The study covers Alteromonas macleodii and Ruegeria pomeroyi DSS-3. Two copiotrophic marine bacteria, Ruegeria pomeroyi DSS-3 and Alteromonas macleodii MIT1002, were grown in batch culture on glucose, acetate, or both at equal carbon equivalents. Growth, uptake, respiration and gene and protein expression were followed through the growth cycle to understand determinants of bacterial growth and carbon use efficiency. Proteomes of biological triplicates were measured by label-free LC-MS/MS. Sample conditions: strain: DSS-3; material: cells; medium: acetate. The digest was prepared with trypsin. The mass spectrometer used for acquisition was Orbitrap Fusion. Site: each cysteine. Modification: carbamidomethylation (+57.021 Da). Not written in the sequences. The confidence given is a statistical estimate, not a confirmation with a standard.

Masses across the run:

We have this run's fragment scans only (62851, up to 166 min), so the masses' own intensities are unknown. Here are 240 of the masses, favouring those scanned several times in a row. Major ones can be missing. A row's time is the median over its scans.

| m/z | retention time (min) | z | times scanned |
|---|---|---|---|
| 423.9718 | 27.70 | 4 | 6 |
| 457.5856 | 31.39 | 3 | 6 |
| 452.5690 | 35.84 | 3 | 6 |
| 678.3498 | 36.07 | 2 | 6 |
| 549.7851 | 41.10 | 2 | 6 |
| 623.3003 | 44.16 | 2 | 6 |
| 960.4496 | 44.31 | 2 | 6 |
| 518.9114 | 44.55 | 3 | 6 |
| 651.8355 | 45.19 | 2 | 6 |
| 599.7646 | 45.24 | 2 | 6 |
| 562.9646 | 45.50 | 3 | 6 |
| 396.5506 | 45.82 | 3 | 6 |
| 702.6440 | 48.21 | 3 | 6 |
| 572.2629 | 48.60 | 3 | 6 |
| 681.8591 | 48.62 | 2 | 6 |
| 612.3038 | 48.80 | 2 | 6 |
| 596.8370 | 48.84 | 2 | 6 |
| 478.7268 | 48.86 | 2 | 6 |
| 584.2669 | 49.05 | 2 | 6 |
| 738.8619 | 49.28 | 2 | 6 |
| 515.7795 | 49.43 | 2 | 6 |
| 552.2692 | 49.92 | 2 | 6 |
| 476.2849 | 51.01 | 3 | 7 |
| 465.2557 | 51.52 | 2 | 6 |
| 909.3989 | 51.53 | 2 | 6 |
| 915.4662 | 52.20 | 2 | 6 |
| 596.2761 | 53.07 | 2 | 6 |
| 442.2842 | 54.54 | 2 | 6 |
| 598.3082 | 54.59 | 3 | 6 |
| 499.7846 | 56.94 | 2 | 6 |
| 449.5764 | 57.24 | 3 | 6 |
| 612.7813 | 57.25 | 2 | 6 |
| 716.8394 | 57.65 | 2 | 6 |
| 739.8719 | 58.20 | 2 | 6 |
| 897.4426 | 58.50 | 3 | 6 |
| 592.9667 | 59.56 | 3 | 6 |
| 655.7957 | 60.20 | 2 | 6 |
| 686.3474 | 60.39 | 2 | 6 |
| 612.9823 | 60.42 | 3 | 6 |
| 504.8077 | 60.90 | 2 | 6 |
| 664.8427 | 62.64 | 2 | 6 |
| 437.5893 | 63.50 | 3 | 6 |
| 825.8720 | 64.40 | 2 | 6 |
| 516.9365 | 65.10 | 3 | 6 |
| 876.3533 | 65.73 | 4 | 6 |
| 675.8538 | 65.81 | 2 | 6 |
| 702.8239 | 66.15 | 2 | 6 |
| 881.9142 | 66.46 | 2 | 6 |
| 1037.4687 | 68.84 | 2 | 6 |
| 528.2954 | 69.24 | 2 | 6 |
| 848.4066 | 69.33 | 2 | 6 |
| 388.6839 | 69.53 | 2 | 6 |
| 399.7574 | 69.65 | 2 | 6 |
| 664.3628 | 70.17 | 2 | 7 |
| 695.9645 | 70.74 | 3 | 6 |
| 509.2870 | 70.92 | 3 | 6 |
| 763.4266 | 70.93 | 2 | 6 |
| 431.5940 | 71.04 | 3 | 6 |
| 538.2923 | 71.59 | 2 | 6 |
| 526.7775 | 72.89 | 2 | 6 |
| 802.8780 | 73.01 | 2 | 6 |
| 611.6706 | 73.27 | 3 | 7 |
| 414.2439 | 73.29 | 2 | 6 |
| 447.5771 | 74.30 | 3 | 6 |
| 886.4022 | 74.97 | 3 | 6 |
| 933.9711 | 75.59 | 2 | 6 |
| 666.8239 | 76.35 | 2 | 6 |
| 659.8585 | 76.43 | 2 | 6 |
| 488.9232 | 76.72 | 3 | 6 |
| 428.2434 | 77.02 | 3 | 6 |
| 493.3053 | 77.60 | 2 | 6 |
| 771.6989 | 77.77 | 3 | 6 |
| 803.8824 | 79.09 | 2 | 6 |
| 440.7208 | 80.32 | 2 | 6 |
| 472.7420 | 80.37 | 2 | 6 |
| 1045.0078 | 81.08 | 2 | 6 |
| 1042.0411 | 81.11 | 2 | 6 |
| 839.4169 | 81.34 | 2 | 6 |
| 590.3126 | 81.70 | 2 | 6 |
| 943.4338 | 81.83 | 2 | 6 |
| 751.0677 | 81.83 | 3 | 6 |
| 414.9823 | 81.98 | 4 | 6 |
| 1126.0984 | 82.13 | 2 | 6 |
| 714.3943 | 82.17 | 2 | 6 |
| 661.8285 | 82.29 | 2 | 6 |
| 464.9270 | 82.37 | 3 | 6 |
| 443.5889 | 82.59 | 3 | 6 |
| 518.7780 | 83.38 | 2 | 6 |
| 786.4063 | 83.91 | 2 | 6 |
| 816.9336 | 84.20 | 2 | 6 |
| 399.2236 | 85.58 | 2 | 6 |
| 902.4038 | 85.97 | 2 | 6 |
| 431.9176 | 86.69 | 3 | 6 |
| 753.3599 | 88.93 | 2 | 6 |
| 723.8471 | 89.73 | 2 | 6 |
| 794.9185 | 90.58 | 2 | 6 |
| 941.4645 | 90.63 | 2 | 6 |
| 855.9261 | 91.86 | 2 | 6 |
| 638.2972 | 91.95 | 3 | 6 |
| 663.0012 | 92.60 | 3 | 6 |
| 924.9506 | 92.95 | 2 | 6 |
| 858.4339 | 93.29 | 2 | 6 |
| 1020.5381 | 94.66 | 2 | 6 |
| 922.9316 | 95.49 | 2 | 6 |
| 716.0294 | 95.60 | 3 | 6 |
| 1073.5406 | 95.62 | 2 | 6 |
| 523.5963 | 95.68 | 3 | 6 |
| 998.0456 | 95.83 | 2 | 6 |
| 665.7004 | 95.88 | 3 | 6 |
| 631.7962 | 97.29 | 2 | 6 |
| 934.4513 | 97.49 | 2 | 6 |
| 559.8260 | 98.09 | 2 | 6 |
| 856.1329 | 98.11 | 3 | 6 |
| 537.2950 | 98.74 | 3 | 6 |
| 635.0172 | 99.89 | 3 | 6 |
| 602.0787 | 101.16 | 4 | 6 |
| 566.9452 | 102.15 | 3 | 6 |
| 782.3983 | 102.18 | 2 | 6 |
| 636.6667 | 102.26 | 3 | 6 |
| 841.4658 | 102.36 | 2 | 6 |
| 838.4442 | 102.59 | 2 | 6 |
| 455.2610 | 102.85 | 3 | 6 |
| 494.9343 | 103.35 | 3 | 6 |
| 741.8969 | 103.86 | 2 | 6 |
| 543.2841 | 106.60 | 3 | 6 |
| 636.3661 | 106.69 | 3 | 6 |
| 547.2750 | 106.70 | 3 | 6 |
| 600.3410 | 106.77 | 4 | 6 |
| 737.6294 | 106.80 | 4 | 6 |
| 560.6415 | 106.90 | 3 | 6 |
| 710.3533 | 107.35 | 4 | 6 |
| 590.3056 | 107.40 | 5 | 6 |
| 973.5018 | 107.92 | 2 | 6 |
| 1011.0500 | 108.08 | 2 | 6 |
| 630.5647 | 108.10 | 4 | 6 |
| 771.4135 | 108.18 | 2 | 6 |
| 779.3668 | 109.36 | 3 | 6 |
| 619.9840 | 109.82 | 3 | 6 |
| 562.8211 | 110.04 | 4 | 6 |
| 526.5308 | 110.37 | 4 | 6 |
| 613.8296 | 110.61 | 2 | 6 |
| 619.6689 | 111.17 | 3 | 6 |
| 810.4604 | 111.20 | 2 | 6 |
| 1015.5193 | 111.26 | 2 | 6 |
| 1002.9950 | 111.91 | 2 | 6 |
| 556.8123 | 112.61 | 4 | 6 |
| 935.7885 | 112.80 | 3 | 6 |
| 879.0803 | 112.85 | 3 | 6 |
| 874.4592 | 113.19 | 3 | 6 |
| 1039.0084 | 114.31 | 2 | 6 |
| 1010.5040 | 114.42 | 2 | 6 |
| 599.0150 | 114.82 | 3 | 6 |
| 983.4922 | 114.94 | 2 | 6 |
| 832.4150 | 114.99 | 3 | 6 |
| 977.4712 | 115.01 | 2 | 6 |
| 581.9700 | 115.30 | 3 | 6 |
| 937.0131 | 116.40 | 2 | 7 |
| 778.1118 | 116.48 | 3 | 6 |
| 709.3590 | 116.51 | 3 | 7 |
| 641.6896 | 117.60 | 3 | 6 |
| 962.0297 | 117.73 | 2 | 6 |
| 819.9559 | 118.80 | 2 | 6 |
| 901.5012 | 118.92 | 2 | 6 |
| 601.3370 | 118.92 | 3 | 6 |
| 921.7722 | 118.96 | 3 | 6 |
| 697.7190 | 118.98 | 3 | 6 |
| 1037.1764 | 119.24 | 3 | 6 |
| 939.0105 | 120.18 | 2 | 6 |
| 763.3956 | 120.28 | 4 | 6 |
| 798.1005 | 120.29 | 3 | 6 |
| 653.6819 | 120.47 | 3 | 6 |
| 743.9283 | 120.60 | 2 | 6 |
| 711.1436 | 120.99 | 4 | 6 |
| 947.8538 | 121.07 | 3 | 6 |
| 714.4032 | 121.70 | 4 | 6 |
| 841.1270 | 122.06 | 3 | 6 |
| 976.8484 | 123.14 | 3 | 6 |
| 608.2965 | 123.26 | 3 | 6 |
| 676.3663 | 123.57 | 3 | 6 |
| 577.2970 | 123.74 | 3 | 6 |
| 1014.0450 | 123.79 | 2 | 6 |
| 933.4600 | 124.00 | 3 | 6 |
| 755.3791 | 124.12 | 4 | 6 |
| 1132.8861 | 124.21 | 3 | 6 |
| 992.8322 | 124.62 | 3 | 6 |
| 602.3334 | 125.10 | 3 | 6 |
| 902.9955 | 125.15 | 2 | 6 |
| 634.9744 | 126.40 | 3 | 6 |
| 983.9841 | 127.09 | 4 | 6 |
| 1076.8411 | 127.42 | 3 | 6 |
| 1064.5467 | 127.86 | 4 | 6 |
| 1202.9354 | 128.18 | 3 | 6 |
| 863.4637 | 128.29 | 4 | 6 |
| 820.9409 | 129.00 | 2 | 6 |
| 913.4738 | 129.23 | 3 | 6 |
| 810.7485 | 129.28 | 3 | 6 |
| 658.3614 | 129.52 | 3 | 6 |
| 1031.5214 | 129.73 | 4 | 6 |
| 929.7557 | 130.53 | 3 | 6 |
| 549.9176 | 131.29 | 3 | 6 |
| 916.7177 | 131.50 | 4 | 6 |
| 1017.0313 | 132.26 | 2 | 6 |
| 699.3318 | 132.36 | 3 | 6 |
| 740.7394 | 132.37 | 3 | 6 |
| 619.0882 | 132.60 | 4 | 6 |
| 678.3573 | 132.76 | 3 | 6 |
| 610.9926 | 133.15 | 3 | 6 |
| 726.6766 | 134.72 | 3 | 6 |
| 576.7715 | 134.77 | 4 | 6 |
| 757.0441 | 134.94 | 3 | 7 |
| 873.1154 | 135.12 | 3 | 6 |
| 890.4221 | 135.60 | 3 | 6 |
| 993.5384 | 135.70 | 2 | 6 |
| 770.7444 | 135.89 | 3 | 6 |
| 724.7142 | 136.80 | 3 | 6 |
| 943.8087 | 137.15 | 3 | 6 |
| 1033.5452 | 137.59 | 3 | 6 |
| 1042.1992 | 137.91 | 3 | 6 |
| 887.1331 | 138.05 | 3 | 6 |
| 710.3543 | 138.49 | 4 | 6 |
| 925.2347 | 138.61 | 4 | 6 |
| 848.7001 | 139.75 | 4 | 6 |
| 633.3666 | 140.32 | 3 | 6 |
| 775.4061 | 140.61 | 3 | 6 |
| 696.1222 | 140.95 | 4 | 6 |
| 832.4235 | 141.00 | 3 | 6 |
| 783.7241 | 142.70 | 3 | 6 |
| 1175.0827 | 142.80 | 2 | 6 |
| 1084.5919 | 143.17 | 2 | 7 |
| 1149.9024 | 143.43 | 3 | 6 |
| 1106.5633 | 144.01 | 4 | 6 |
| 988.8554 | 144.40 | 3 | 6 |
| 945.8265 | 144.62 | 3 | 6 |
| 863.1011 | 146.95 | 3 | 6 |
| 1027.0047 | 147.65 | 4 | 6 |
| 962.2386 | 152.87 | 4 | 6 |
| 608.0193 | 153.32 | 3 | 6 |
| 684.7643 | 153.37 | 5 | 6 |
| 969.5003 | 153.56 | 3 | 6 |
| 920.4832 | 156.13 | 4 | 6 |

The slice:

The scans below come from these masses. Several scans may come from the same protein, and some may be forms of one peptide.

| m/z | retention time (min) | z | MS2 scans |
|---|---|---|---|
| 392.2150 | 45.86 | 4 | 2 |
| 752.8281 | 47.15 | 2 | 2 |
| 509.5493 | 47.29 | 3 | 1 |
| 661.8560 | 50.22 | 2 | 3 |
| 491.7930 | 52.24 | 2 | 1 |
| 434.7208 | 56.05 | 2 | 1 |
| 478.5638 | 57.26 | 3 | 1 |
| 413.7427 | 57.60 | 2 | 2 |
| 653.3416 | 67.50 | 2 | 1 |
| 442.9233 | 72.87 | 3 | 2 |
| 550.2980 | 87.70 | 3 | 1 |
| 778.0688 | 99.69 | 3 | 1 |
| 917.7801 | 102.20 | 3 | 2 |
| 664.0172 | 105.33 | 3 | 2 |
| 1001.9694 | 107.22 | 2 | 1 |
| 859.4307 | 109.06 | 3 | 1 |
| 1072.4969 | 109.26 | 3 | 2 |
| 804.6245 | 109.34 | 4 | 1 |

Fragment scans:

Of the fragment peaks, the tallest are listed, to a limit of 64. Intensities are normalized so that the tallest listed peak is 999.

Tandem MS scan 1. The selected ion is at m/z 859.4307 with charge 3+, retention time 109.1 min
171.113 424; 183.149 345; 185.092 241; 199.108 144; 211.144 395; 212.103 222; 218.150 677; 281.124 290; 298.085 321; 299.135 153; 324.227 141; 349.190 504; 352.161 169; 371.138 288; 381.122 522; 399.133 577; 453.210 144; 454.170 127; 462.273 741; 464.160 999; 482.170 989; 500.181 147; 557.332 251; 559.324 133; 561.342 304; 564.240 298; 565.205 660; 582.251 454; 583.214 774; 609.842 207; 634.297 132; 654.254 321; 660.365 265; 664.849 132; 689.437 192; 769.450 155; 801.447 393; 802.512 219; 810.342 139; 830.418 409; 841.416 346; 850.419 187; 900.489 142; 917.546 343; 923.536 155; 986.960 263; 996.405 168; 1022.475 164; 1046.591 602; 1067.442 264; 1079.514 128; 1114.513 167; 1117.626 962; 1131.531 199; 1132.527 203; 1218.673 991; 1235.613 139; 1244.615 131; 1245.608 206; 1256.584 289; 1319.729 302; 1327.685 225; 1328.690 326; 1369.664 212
Annotated peaks: nothing assigned
Plausible peptides: no reliable match

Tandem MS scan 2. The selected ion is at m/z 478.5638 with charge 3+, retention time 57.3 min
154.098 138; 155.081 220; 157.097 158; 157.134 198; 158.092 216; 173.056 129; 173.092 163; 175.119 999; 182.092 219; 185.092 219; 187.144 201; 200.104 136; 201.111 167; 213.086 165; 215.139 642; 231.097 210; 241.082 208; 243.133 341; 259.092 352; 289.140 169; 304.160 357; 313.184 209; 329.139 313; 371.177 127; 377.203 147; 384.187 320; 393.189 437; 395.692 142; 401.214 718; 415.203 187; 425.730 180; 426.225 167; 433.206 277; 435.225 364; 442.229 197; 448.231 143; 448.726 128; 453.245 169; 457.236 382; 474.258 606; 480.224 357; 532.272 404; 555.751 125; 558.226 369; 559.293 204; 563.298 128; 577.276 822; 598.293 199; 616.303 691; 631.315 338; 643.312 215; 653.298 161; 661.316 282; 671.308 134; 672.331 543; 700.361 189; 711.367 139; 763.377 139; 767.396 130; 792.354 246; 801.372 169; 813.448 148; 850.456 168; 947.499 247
Annotated peaks:
175.119  y1 +R
304.160  y2 +E
401.214  y3 +P
201.111  y3^2
559.293  y5 +GT
616.303  y6 +G
763.377  y7 +F
631.315  y11^2
173.056  b2 +GD
558.226  b5 +NDR
671.308  b6 +L
158.092  y1-17
384.187  y3-17
598.293  y6-18
653.298  b6-18
643.312  a6
Plausible peptides:
1. GDNDRLFGGTPER, 99%
Apparently also in the isolation window: QALEEPVRYHNPSMSR (4+), giving b2 200.104, b3 313.184, y3 393.189, b4 442.229, y4 480.224, y5 577.276, b7 767.396

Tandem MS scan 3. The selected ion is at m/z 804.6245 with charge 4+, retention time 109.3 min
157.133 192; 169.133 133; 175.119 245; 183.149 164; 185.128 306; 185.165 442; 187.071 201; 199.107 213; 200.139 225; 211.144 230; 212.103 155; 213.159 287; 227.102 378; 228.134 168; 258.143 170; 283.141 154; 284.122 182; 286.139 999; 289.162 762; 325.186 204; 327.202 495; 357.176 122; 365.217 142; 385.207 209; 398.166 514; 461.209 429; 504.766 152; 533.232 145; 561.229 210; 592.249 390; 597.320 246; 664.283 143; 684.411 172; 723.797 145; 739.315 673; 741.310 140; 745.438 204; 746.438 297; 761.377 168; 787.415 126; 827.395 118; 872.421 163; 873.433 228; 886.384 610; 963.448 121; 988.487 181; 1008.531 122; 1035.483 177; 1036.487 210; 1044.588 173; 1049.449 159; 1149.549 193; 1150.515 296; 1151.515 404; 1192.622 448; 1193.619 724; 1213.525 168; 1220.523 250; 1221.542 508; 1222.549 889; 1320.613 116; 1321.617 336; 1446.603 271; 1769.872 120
Annotated peaks:
175.119  y1 +R
289.162  y2 +N
461.209  y4 +GD
592.249  y5 +M
739.315  y6 +F
886.384  y7 +F
1049.449  y8 +Y
1220.523  y10 +GN
1446.603  y12 +PE
213.159  b2 +IV
327.202  b3 +N
1769.872  b17
827.395  b16-17^2
185.165  a2
258.143  internal TGV
284.122  internal PEG
398.166  internal PEGN
561.229  internal PEGNY
Plausible peptides:
1. IVNIGNQASDHTGVYTVPEGNYFFMGDNR, 90%

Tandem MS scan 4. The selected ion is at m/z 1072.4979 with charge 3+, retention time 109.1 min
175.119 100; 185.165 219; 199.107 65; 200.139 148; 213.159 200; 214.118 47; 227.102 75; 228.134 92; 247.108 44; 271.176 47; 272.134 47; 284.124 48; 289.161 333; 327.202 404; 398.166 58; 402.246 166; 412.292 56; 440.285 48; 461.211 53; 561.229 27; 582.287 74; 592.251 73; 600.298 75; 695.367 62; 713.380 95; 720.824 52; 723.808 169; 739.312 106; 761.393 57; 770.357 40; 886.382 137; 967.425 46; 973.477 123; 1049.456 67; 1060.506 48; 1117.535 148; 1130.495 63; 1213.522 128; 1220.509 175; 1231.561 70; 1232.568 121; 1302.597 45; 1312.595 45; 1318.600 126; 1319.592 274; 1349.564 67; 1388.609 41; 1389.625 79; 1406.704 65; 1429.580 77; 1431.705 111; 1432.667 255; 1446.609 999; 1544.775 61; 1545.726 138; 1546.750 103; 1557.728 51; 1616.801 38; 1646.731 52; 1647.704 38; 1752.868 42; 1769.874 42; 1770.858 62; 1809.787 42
The same neutral mass as scan 3, at another charge and at about the same time. Recurring here: scan 3's y2, y4, y5, y6, y7, y8, y10 and y12.
Annotated peaks:
175.119  y1 +R
289.161  y2 +N
461.211  y4 +GD
592.251  y5 +M
739.312  y6 +F
886.382  y7 +F
1049.456  y8 +Y
1220.509  y10 +GN
1349.564  y11 +E
1446.609  y12 +P
723.808  y12^2
1646.731  y14 +TV
1809.787  y15 +Y
1388.609  y25^2
213.159  b2 +IV
327.202  b3 +N
440.285  b4 +I
1406.704  b14
1769.874  b17 +YTV
272.134  y2-17
1429.580  y12-17
1752.868  b17-17
185.165  a2
412.292  a4
199.107  internal PE-28
200.139  internal NI-28
214.118  internal VN
227.102  internal PE
228.134  internal NI
284.124  internal PEG
398.166  internal PEGN
561.229  internal PEGNY
Plausible peptides:
1. IVNIGNQASDHTGVYTVPEGNYFFMGDNR, 99%
Apparently also in the isolation window: GAGLETAILSNGSPDMLDGAVR (2+), giving y4 402.246, b7 600.298, b8 713.380, y7 761.393, y9 973.477, y10 1060.506, y11 1117.535, y13 1318.600, y15 1544.775

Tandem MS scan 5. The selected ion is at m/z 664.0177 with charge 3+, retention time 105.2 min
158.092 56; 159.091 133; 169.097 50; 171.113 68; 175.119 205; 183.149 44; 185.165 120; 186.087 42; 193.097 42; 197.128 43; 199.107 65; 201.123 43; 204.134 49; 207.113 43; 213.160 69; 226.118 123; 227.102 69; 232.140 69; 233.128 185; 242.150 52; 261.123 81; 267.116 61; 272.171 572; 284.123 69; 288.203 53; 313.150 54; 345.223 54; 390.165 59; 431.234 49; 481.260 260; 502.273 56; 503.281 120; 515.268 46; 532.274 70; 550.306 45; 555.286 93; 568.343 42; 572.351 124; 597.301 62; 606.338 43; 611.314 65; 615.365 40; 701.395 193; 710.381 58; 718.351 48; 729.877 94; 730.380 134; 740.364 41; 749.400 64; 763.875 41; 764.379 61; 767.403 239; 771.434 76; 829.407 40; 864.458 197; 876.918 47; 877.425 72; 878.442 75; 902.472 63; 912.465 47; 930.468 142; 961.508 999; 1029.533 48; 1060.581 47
Annotated peaks:
175.119  y1 +R
232.140  y2 +G
345.223  y3 +I
572.351  y5 +NL
701.395  y6 +E
864.458  y7 +Y
961.508  y8 +P
481.260  y8^2
1060.581  y9 +V
611.314  b7
710.381  b8 +V
767.403  b9 +G
930.468  b10 +Y
1029.533  b11 +V
158.092  y1-17
749.400  b9-18
912.465  b10-18
183.149  a2
902.472  a10
171.113  internal IG
186.087  internal AGG
197.128  internal VP
226.118  internal PQ
233.128  internal PY-28
261.123  internal PY
313.150  internal PQS
390.165  internal PYE
730.380  internal PYENLI
Plausible peptides:
1. LPQSAGGVGYVPYENLIGR, 99%

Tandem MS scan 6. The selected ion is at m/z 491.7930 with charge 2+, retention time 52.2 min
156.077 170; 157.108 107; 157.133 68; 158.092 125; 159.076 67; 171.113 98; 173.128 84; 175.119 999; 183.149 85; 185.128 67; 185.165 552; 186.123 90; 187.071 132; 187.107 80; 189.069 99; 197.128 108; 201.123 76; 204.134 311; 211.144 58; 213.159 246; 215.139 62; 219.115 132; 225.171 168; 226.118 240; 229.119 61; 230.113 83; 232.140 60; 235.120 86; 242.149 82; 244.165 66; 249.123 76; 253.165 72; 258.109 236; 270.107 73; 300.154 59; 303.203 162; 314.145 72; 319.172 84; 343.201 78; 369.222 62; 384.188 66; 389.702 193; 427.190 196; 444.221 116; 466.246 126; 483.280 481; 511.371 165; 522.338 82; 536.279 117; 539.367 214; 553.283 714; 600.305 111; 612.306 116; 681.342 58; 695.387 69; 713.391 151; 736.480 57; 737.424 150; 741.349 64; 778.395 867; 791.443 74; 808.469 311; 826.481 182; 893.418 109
Annotated peaks:
175.119  y1 +R
444.221  y4 +PGD
600.305  y6 +GV
713.391  y7 +I
826.481  y8 +L
539.367  b5
808.469  b8 +PGD
157.108  y1-18
158.092  y1-17
427.190  y4-17
695.387  y7-18
253.165  b2-17
522.338  b5-17
791.443  b8-17
511.371  a5
483.280  precursor-17^2
270.107  internal PGD
Plausible peptides:
1. RLIGVPGDR, 99%

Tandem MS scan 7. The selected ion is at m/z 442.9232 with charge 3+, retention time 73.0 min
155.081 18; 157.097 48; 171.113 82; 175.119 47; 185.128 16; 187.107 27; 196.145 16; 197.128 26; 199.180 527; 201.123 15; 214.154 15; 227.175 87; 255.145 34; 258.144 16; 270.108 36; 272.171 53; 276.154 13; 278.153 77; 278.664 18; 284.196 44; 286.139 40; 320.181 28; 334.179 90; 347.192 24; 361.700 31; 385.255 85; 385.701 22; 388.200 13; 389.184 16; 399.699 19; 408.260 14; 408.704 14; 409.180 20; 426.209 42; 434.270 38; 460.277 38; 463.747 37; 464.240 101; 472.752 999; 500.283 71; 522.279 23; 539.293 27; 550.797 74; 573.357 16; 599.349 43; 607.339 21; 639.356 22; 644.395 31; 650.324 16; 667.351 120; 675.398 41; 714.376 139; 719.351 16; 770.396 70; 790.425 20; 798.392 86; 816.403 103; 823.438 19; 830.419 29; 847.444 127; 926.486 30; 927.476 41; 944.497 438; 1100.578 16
Annotated peaks:
278.153  y2 +MK
675.398  y5 +RIQ
790.425  y6 +D
847.444  y7 +G
944.497  y8 +P
472.752  y8^2
1100.578  y10 +GV
550.797  y10^2
607.339  y11^2 +I
227.175  b2 +LI
284.196  b3 +G
388.200  y3-18
389.184  y3-17
830.419  y7-17
926.486  y8-18
927.476  y8-17
463.747  y8-18^2
464.240  y8-17^2
199.180  a2
155.081  internal PG
157.097  internal GV
171.113  internal IG
197.128  internal VP
270.108  internal PGD
426.209  internal PGDR
539.293  internal PGDRI
667.351  internal PGDRIQ
Plausible peptides:
1. LIGVPGDRIQMK, 99%
Apparently also in the isolation window: QLALLAEK (2+), giving y2 276.154, y3 347.192, y4 460.277, y5 573.357, y6 644.395

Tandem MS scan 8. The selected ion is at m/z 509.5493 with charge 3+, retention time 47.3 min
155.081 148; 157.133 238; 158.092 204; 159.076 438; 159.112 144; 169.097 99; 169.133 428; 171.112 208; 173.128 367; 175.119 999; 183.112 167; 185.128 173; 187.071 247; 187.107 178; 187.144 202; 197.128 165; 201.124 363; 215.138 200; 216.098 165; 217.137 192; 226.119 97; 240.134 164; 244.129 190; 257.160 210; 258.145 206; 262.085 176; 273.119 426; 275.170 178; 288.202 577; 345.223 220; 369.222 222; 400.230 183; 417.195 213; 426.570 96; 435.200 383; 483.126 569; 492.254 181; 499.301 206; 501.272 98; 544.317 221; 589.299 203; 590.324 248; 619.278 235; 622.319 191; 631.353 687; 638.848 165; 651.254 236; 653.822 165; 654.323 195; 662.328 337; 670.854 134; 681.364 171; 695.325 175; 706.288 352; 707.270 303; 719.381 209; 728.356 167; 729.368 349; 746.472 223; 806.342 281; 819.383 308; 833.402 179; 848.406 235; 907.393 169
Annotated peaks:
275.170  y2 +QK
435.200  y3 +C
662.328  y6 +GGI
483.126  b4
257.160  y2-18
258.145  y2-17
Plausible peptides:
1. CENGPVGEGGICQK plus a sodium ion in place of a proton (+21.982 Da), site not determined, 40%

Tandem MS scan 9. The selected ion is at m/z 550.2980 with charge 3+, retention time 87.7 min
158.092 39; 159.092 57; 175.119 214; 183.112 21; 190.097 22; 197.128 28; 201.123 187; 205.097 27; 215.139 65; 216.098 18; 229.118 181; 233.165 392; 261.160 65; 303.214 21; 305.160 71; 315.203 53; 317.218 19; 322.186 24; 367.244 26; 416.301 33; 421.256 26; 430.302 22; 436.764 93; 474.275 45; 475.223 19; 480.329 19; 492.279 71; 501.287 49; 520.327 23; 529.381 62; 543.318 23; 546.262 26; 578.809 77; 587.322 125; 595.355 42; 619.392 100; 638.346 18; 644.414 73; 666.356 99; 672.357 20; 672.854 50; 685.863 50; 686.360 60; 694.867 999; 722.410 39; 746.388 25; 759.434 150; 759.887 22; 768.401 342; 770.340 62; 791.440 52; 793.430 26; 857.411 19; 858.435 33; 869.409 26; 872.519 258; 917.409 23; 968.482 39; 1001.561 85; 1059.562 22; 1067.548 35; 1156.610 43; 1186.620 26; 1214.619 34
Annotated peaks:
175.119  y1 +R
322.186  y2 +F
421.256  y3 +V
520.327  y4 +V
619.392  y5 +V
791.440  y7 +GD
474.275  y8^2 +R
587.322  y10^2 +PE
666.356  y12^2 +GT
694.867  y13^2 +G
768.401  y14^2 +F
261.160  b2 +LF
158.092  y1-17
305.160  y2-17
1059.562  y9-17
1156.610  y10-17
578.809  y10-17^2
685.863  y13-18^2
686.360  y13-17^2
759.887  y14-17^2
233.165  a2
205.097  internal FG
216.098  internal GGT
Plausible peptides:
1. LFGGTPERGDVVVFR, 99%
Apparently also in the isolation window: VELDDLLKR (2+), giving b2 229.118, y2 303.214, y3 416.301, y4 529.381, y6 759.434, y7 872.519, y8 1001.561

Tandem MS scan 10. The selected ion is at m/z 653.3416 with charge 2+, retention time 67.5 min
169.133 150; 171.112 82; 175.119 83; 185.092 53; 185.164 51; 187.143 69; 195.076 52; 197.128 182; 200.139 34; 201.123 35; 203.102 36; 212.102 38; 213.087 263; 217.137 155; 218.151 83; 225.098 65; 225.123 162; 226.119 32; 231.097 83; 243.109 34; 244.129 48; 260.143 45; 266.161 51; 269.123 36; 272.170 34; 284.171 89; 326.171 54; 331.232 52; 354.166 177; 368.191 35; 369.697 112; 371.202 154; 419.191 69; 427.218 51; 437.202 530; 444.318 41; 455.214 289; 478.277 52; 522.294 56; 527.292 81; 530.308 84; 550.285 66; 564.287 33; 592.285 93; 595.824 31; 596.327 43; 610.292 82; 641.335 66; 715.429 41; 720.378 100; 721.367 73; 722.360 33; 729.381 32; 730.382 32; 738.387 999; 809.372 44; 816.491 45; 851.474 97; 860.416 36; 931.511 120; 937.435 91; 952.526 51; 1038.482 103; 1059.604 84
Annotated peaks:
284.171  y2 +HK
371.202  y3 +S
527.292  y5 +GV
641.335  y6 +N
738.387  y7 +P
369.697  y7^2
851.474  y8 +L
952.526  y9 +T
225.123  b2 +(-17.03)-QI
354.166  b3 +E
455.214  b4 +T
266.161  y2-18
720.378  y7-18
721.367  y7-17
437.202  b4-18
550.285  b5-18
197.128  a2
326.171  a3
427.218  a4
203.102  internal ET-28
212.102  internal PN
213.087  internal ET-18
225.098  internal SH
226.119  internal GVS-18
231.097  internal ET
244.129  internal GVS
269.123  internal PNG
368.191  internal PNGV
592.285  internal PNGVSH
Plausible peptides:
1. (-17.03)-QIETLPNGVSHK, 99%
Apparently also in the isolation window: IMKDTAAEILAK (2+), giving y2 218.151, y3 331.232, y4 444.318, y7 715.429, b8 860.416, y9 931.511, y10 1059.604

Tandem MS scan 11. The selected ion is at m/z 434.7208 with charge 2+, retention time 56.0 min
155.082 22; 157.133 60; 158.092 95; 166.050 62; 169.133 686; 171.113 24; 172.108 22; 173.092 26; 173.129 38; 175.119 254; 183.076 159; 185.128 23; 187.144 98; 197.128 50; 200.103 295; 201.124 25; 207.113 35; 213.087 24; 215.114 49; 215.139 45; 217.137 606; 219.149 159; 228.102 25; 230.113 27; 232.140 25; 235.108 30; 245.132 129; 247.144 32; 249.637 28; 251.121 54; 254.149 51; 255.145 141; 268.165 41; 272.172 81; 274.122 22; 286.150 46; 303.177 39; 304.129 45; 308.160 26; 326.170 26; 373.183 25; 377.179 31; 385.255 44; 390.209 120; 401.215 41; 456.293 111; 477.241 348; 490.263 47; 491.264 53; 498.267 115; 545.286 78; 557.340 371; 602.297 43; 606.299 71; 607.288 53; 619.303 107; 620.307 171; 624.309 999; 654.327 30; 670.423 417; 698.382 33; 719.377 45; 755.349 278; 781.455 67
Annotated peaks:
175.119  y1 +R
232.140  y2 +G
303.177  y3 +A
390.209  y4 +S
477.241  y5 +S
624.309  y6 +F
755.349  y7 +M
245.132  b2 +IM
158.092  y1-17
215.114  y2-17
286.150  y3-17
373.183  y4-17
606.299  y6-18
607.288  y6-17
217.137  a2
207.113  internal FS-28
235.108  internal FS
Plausible peptides:
1. IMFSSAGR, 99%

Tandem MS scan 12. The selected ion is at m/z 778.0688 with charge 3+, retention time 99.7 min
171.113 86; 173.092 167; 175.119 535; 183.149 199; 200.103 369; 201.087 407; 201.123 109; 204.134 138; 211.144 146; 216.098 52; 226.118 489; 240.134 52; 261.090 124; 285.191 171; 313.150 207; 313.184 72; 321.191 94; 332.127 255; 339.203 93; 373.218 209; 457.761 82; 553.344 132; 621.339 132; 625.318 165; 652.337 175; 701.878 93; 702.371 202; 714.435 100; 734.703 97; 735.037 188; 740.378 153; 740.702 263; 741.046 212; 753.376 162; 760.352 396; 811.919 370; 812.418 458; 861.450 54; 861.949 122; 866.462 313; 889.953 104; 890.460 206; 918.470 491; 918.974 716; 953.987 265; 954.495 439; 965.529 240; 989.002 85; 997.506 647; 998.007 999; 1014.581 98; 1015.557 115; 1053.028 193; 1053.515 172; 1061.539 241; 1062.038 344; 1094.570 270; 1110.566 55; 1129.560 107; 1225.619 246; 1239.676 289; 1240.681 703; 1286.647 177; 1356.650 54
Annotated peaks:
175.119  y1 +R
457.761  y8^2
652.337  y11^2 +PYE
701.878  y12^2 +V
811.919  y14^2 +GY
861.450  y15^2 +V
889.953  y16^2 +G
918.470  y17^2 +G
953.987  y18^2 +A
997.506  y19^2 +S
1061.539  y20^2 +Q
740.378  y21^3 +P
211.144  b2 +LP
339.203  b3 +Q
1286.647  y11-17
989.002  y19-17^2
1053.028  y20-17^2
321.191  b3-18
183.149  a2
216.098  internal SAG
313.150  internal PQS
812.418  y14^2 13C
890.460  y16^2 13C
918.974  y17^2 13C
954.495  y18^2 13C
998.007  y19^2 13C
1062.038  y20^2 13C
Plausible peptides:
1. LPQSAGGVGYVPYENLIGRADR, 99%

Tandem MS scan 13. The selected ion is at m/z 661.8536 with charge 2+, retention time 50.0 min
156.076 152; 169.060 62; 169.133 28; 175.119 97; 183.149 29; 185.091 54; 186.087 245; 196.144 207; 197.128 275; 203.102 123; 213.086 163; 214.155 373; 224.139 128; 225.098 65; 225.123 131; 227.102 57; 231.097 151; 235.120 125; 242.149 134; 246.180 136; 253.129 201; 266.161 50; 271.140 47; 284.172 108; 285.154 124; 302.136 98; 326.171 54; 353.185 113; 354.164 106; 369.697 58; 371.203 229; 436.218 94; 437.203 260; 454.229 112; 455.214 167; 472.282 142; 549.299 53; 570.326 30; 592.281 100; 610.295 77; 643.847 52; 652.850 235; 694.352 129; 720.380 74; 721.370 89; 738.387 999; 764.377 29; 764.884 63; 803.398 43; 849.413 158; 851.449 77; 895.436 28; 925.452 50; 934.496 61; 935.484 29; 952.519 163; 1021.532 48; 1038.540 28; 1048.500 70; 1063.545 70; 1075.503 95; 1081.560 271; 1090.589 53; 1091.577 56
Relative to scan 10, this peptide measures about 17.02 Da heavier. Shared peaks include that scan's y2, y3, y7 and y7^2. Shifted by that mass: that scan's b2 to 242.149.
Annotated peaks:
284.172  y2 +HK
371.203  y3 +S
738.387  y7
369.697  y7^2
1081.560  y10 +ETL
242.149  b2 +QI
266.161  y2-18
720.380  y7-18
1063.545  y10-18
224.139  b2-18
225.123  b2-17
353.185  b3-18
354.164  b3-17
454.229  b4-18
455.214  b4-17
934.496  b9-18
935.484  b9-17
1021.532  b10-18
214.155  a2
652.850  precursor-18^2
203.102  internal ET-28
213.086  internal ET-18
225.098  internal SH
231.097  internal ET
271.140  internal NGV
592.281  internal PNGVSH
Plausible peptides:
1. QIETLPNGVSHK, 90%

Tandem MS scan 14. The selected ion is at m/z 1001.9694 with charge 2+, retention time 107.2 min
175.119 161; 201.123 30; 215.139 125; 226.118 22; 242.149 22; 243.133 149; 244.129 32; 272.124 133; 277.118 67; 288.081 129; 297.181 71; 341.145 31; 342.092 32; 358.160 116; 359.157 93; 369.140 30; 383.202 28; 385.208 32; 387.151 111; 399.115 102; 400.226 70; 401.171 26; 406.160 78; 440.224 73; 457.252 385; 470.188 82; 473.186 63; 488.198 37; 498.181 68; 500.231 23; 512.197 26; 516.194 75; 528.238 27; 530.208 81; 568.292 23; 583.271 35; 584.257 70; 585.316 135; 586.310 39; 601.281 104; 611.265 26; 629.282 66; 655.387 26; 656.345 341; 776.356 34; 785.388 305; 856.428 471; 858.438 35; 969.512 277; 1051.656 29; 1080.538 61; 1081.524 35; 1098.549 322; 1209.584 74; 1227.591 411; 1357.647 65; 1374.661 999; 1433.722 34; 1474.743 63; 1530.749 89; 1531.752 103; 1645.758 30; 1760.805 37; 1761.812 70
Annotated peaks:
175.119  y1 +R
400.226  y3 +PQ
457.252  y4 +G
585.316  y5 +Q
656.345  y6 +A
785.388  y7 +E
856.428  y8 +A
969.512  y9 +L
1098.549  y10 +E
1227.591  y11 +E
1374.661  y12 +F
1530.749  y14 +GV
1645.758  y15 +D
1760.805  y16 +D
243.133  b2 +LE
358.160  b3 +D
473.186  b4 +D
530.208  b5 +G
629.282  b6 +V
383.202  y3-17
440.224  y4-17
1080.538  y10-18
1081.524  y10-17
1209.584  y11-18
1357.647  y12-17
512.197  b5-18
611.265  b6-18
215.139  a2
601.281  a6
226.118  internal PQ
272.124  internal DGV
277.118  internal FE
288.081  internal DDG
385.208  internal LAEA
387.151  internal DDGV
406.160  internal FEE
1531.752  y14 13C
1761.812  y16 13C
Plausible peptides:
1. LEDDGVFEELAEAQGPQR, 99%

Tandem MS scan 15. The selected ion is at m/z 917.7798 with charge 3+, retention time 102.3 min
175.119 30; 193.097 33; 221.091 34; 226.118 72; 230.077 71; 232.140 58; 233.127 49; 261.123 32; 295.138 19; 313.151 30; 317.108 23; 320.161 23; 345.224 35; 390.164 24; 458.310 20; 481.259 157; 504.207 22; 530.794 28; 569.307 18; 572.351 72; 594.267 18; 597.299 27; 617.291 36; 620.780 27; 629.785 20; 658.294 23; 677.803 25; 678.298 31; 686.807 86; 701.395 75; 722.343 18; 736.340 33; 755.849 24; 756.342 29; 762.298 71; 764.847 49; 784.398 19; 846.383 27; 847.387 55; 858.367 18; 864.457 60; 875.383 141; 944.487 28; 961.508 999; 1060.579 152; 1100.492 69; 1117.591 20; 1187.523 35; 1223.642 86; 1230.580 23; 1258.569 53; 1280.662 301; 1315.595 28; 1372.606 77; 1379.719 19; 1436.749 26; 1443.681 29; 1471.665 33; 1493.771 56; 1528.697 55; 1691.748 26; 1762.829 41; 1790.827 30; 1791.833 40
Relative to scan 5, this peptide measures about 761.29 Da heavier. Recurring here: that scan's y2, y3, y5, y6, y7, y8, y8^2 and y9. Moved by the same mass: that scan's b7 to 1372.606 (b14 here), b8 to 1471.665 (b15 here), b9 to 1528.697 (b16 here), b10 to 1691.748 (b17 here), b11 to 1790.827 (b18 here).
Annotated peaks:
175.119  y1 +R
232.140  y2 +G
345.224  y3 +I
458.310  y4 +L
572.351  y5 +N
701.395  y6 +E
864.457  y7 +Y
961.508  y8 +P
481.259  y8^2
1060.579  y9 +V
530.794  y9^2
1223.642  y10 +Y
1280.662  y11 +G
1379.719  y12 +V
1436.749  y13 +G
1493.771  y14 +G
230.077  b2 +DN
317.108  b3 +S
762.298  b7
875.383  b8 +L
1100.492  b10 +PQ
1187.523  b11 +S
594.267  b11^2
1258.569  b12 +A
629.785  b12^2
1315.595  b13 +G
658.294  b13^2
1372.606  b14 +G
686.807  b14^2
1471.665  b15 +V
736.340  b15^2
1528.697  b16 +G
764.847  b16^2
1691.748  b17 +Y
846.383  b17^2
1790.827  b18 +V
944.487  y8-17
620.780  b12-18^2
677.803  b14-18^2
678.298  b14-17^2
755.849  b16-18^2
756.342  b16-17^2
847.387  a8
1443.681  a15
1762.829  a18
193.097  internal GY-28
221.091  internal GY
226.118  internal PQ
233.127  internal PY-28
261.123  internal PY
295.138  internal PQS-18
313.151  internal PQS
320.161  internal VGY
390.164  internal PYE
504.207  internal PYEN
617.291  internal PYENL
1791.833  b18 13C
Plausible peptides:
1. DNSSDSRLPQSAGGVGYVPYENLIGR, 99%

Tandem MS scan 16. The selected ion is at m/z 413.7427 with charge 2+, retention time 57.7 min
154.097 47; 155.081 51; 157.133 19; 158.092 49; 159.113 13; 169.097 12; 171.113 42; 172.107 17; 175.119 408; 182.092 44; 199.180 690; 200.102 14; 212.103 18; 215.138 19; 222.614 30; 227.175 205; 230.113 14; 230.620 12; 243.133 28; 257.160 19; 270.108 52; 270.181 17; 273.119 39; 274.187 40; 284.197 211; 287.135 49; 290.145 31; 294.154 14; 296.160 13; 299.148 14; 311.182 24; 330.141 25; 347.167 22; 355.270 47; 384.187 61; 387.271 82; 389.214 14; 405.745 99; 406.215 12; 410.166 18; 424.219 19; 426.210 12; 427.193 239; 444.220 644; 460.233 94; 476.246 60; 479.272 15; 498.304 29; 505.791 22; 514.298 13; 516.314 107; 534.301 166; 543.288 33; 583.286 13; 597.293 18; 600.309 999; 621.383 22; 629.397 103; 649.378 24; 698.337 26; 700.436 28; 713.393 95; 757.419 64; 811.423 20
Against scan 6, this peptide measures about 156.10 Da lighter. Shared peaks include scan 6's y1, y4, y6 and y7.
Annotated peaks:
175.119  y1 +R
290.145  y2 +D
347.167  y3 +G
444.220  y4 +P
222.614  y4^2
543.288  y5 +V
600.309  y6 +G
713.393  y7 +I
227.175  b2 +LI
284.197  b3 +G
158.092  y1-17
273.119  y2-17
330.141  y3-17
426.210  y4-18
427.193  y4-17
583.286  y6-17
199.180  a2
155.081  internal PG
171.113  internal IG
270.108  internal PGD
270.181  internal IGV
Plausible peptides:
1. LIGVPGDR, 99%

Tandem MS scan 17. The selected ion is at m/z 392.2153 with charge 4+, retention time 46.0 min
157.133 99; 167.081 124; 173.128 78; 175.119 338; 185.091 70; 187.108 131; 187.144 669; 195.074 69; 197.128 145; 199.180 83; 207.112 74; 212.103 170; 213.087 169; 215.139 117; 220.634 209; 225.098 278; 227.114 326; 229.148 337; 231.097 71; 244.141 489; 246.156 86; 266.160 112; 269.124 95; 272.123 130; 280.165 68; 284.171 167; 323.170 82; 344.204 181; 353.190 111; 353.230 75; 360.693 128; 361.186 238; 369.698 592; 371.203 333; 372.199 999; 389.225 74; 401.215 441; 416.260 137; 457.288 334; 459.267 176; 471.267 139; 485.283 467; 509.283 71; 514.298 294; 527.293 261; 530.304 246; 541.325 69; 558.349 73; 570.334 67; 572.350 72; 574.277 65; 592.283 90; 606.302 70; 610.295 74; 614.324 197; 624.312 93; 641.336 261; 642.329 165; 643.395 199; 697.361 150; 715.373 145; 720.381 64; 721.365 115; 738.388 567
Against scan 13, this peptide measures about 243.14 Da heavier. The peaks in common include that scan's y2, y3, y7 and y7^2. Moved by the same mass: scan 13's b2 to 485.283 (b4 here).
Annotated peaks:
284.171  y2 +HK
371.203  y3 +S
527.293  y5 +GV
641.336  y6 +N
738.388  y7 +P
369.698  y7^2
244.141  b2 +SR
372.199  b3 +Q
485.283  b4 +I
614.324  b5 +E
715.373  b6 +T
266.160  y2-18
353.190  y3-18
509.283  y5-18
624.312  y6-17
720.381  y7-18
721.365  y7-17
360.693  y7-18^2
227.114  b2-17
697.361  b6-18
344.204  a3
457.288  a4
187.108  internal VS
187.144  internal TL-28
197.128  internal TL-18
212.103  internal PN
213.087  internal ET-18
215.139  internal TL
225.098  internal SH
231.097  internal ET
269.124  internal PNG
592.283  internal PNGVSH
Plausible peptides:
1. SRQIETLPNGVSHK, 99%

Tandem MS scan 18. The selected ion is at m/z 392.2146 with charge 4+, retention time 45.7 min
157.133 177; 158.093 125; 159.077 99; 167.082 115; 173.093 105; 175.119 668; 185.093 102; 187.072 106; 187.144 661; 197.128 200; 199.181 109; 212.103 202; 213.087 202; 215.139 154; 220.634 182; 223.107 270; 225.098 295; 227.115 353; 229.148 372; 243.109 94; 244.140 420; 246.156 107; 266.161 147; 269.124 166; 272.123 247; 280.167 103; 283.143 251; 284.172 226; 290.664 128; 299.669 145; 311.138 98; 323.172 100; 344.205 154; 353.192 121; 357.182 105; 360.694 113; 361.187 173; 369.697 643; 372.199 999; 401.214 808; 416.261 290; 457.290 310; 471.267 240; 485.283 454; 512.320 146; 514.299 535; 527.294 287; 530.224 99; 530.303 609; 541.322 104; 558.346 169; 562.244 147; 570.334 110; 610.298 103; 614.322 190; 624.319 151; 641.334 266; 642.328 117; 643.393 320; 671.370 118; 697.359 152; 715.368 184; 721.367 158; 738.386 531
The same precursor as scan 17 and at about the same time. The peaks in common include scan 17's b4, b5, b6, y2, y5, y6, y7 and y7^2.
Annotated peaks:
284.172  y2 +HK
527.294  y5 +GVS
641.334  y6 +N
738.386  y7 +P
369.697  y7^2
361.187  y10^3 +ETL
244.140  b2 +SR
372.199  b3 +Q
485.283  b4 +I
614.322  b5 +E
715.368  b6 +T
266.161  y2-18
353.192  y3-18
721.367  y7-17
360.694  y7-18^2
227.115  b2-17
697.359  b6-18
344.205  a3
457.290  a4
269.124  internal PNG
Plausible peptides:
1. SRQIETLPNGVSHK, 99%

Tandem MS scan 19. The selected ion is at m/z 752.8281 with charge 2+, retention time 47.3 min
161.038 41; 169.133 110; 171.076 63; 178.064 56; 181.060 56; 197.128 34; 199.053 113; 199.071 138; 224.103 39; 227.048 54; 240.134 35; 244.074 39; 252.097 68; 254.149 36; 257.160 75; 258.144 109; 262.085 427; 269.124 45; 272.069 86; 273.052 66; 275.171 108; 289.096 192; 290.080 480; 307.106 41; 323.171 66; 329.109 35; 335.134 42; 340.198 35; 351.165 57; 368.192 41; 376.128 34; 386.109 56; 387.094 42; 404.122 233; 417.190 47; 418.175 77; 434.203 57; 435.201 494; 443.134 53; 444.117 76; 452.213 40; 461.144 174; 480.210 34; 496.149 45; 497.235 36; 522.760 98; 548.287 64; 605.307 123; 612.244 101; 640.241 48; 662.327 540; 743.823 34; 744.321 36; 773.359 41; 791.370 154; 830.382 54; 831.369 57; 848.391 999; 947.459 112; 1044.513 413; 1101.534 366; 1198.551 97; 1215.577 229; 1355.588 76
Annotated peaks:
275.171  y2 +QK
435.201  y3 +C
548.287  y4 +I
605.307  y5 +G
662.327  y6 +G
791.370  y7 +E
848.391  y8 +G
947.459  y9 +V
1044.513  y10 +P
522.760  y10^2
1101.534  y11 +G
1215.577  y12 +N
290.080  b2 +CE
404.122  b3 +N
461.144  b4 +G
257.160  y2-18
258.144  y2-17
417.190  y3-18
418.175  y3-17
773.359  y7-18
830.382  y8-18
831.369  y8-17
1198.551  y12-17
272.069  b2-18
386.109  b3-18
387.094  b3-17
443.134  b4-18
444.117  b4-17
640.241  b6-17
262.085  a2
376.128  a3
743.823  precursor-18^2
744.321  precursor-17^2
169.133  internal PV-28
197.128  internal PV
254.149  internal GPV
269.124  internal NGP
289.096  internal CQ
368.192  internal NGPV
497.235  internal PVGEGG
Plausible peptides:
1. CENGPVGEGGICQK, 99%

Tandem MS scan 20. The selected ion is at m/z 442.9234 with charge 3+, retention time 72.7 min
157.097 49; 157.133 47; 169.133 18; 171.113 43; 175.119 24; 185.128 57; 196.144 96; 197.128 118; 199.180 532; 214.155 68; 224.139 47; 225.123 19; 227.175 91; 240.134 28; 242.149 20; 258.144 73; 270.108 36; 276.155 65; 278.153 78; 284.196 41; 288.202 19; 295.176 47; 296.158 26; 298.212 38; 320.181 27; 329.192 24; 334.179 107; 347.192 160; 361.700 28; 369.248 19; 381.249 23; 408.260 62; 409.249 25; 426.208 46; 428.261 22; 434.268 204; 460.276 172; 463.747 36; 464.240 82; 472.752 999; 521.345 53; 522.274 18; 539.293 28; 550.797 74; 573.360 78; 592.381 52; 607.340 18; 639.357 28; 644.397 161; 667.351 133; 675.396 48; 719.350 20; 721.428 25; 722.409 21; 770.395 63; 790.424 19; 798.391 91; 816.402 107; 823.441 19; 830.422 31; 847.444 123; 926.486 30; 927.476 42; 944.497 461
The same precursor as scan 7 and at about the same time. Recurring here: scan 7's y2, y5, y6, y7, y8, y8^2, y10^2 and y11^2.
Annotated peaks:
278.153  y2 +MK
675.396  y5 +RIQ
790.424  y6 +D
847.444  y7 +G
944.497  y8 +P
472.752  y8^2
550.797  y10^2 +GV
607.340  y11^2 +I
227.175  b2 +LI
284.196  b3 +G
830.422  y7-17
926.486  y8-18
927.476  y8-17
463.747  y8-18^2
464.240  y8-17^2
199.180  a2
157.097  internal GV
169.133  internal VP-28
171.113  internal IG
197.128  internal VP
270.108  internal PGD
426.208  internal PGDR
539.293  internal PGDRI
667.351  internal PGDRIQ
Plausible peptides:
1. LIGVPGDRIQMK, 99%
Apparently also in the isolation window: QLALLAEK (2+), giving b2 242.149, y2 276.155, y3 347.192, y4 460.276, y5 573.360, y6 644.397

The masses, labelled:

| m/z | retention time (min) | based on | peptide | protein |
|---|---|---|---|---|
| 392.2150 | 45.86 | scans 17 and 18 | SRQIETLPNGVSHK | lepB |
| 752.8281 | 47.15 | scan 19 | CENGPVGEGGICQK | lepB |
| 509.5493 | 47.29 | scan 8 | CENGPVGEGGICQK and a sodium ion in place of a proton (+21.982 Da), position not fixed by the fragments (only a guess) | lepB, if the peptide is right |
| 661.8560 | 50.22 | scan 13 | QIETLPNGVSHK | lepB |
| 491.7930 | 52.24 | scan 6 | RLIGVPGDR | lepB |
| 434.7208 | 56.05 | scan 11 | IMFSSAGR | lepB |
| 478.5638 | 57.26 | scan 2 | GDNDRLFGGTPER | lepB |
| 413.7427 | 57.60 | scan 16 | LIGVPGDR | lepB |
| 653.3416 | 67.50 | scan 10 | (-17.03)-QIETLPNGVSHK | lepB |
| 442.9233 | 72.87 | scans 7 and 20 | LIGVPGDRIQMK | lepB |
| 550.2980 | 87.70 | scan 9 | LFGGTPERGDVVVFR | lepB |
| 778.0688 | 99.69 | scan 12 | LPQSAGGVGYVPYENLIGRADR | lepB |
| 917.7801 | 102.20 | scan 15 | DNSSDSRLPQSAGGVGYVPYENLIGR | lepB |
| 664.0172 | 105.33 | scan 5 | LPQSAGGVGYVPYENLIGR | lepB |
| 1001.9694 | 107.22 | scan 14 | LEDDGVFEELAEAQGPQR | lepB |
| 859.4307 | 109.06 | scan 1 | not assigned | - |
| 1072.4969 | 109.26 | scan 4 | IVNIGNQASDHTGVYTVPEGNYFFMGDNR | lepB |
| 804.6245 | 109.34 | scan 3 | IVNIGNQASDHTGVYTVPEGNYFFMGDNR | lepB |

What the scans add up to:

- Scans 2, 3, 4, 5, 6, 7, 9, 10, 11, 12, 13, 14, 15, 16, 17, 18, 19 and 20: 14 peptides of Signal peptidase I (lepB, Q5LNK4). These scans cover residues 91-110, 121-133, 146-163 and 168-261 of its 279 residues. Scan 8 may belong here too.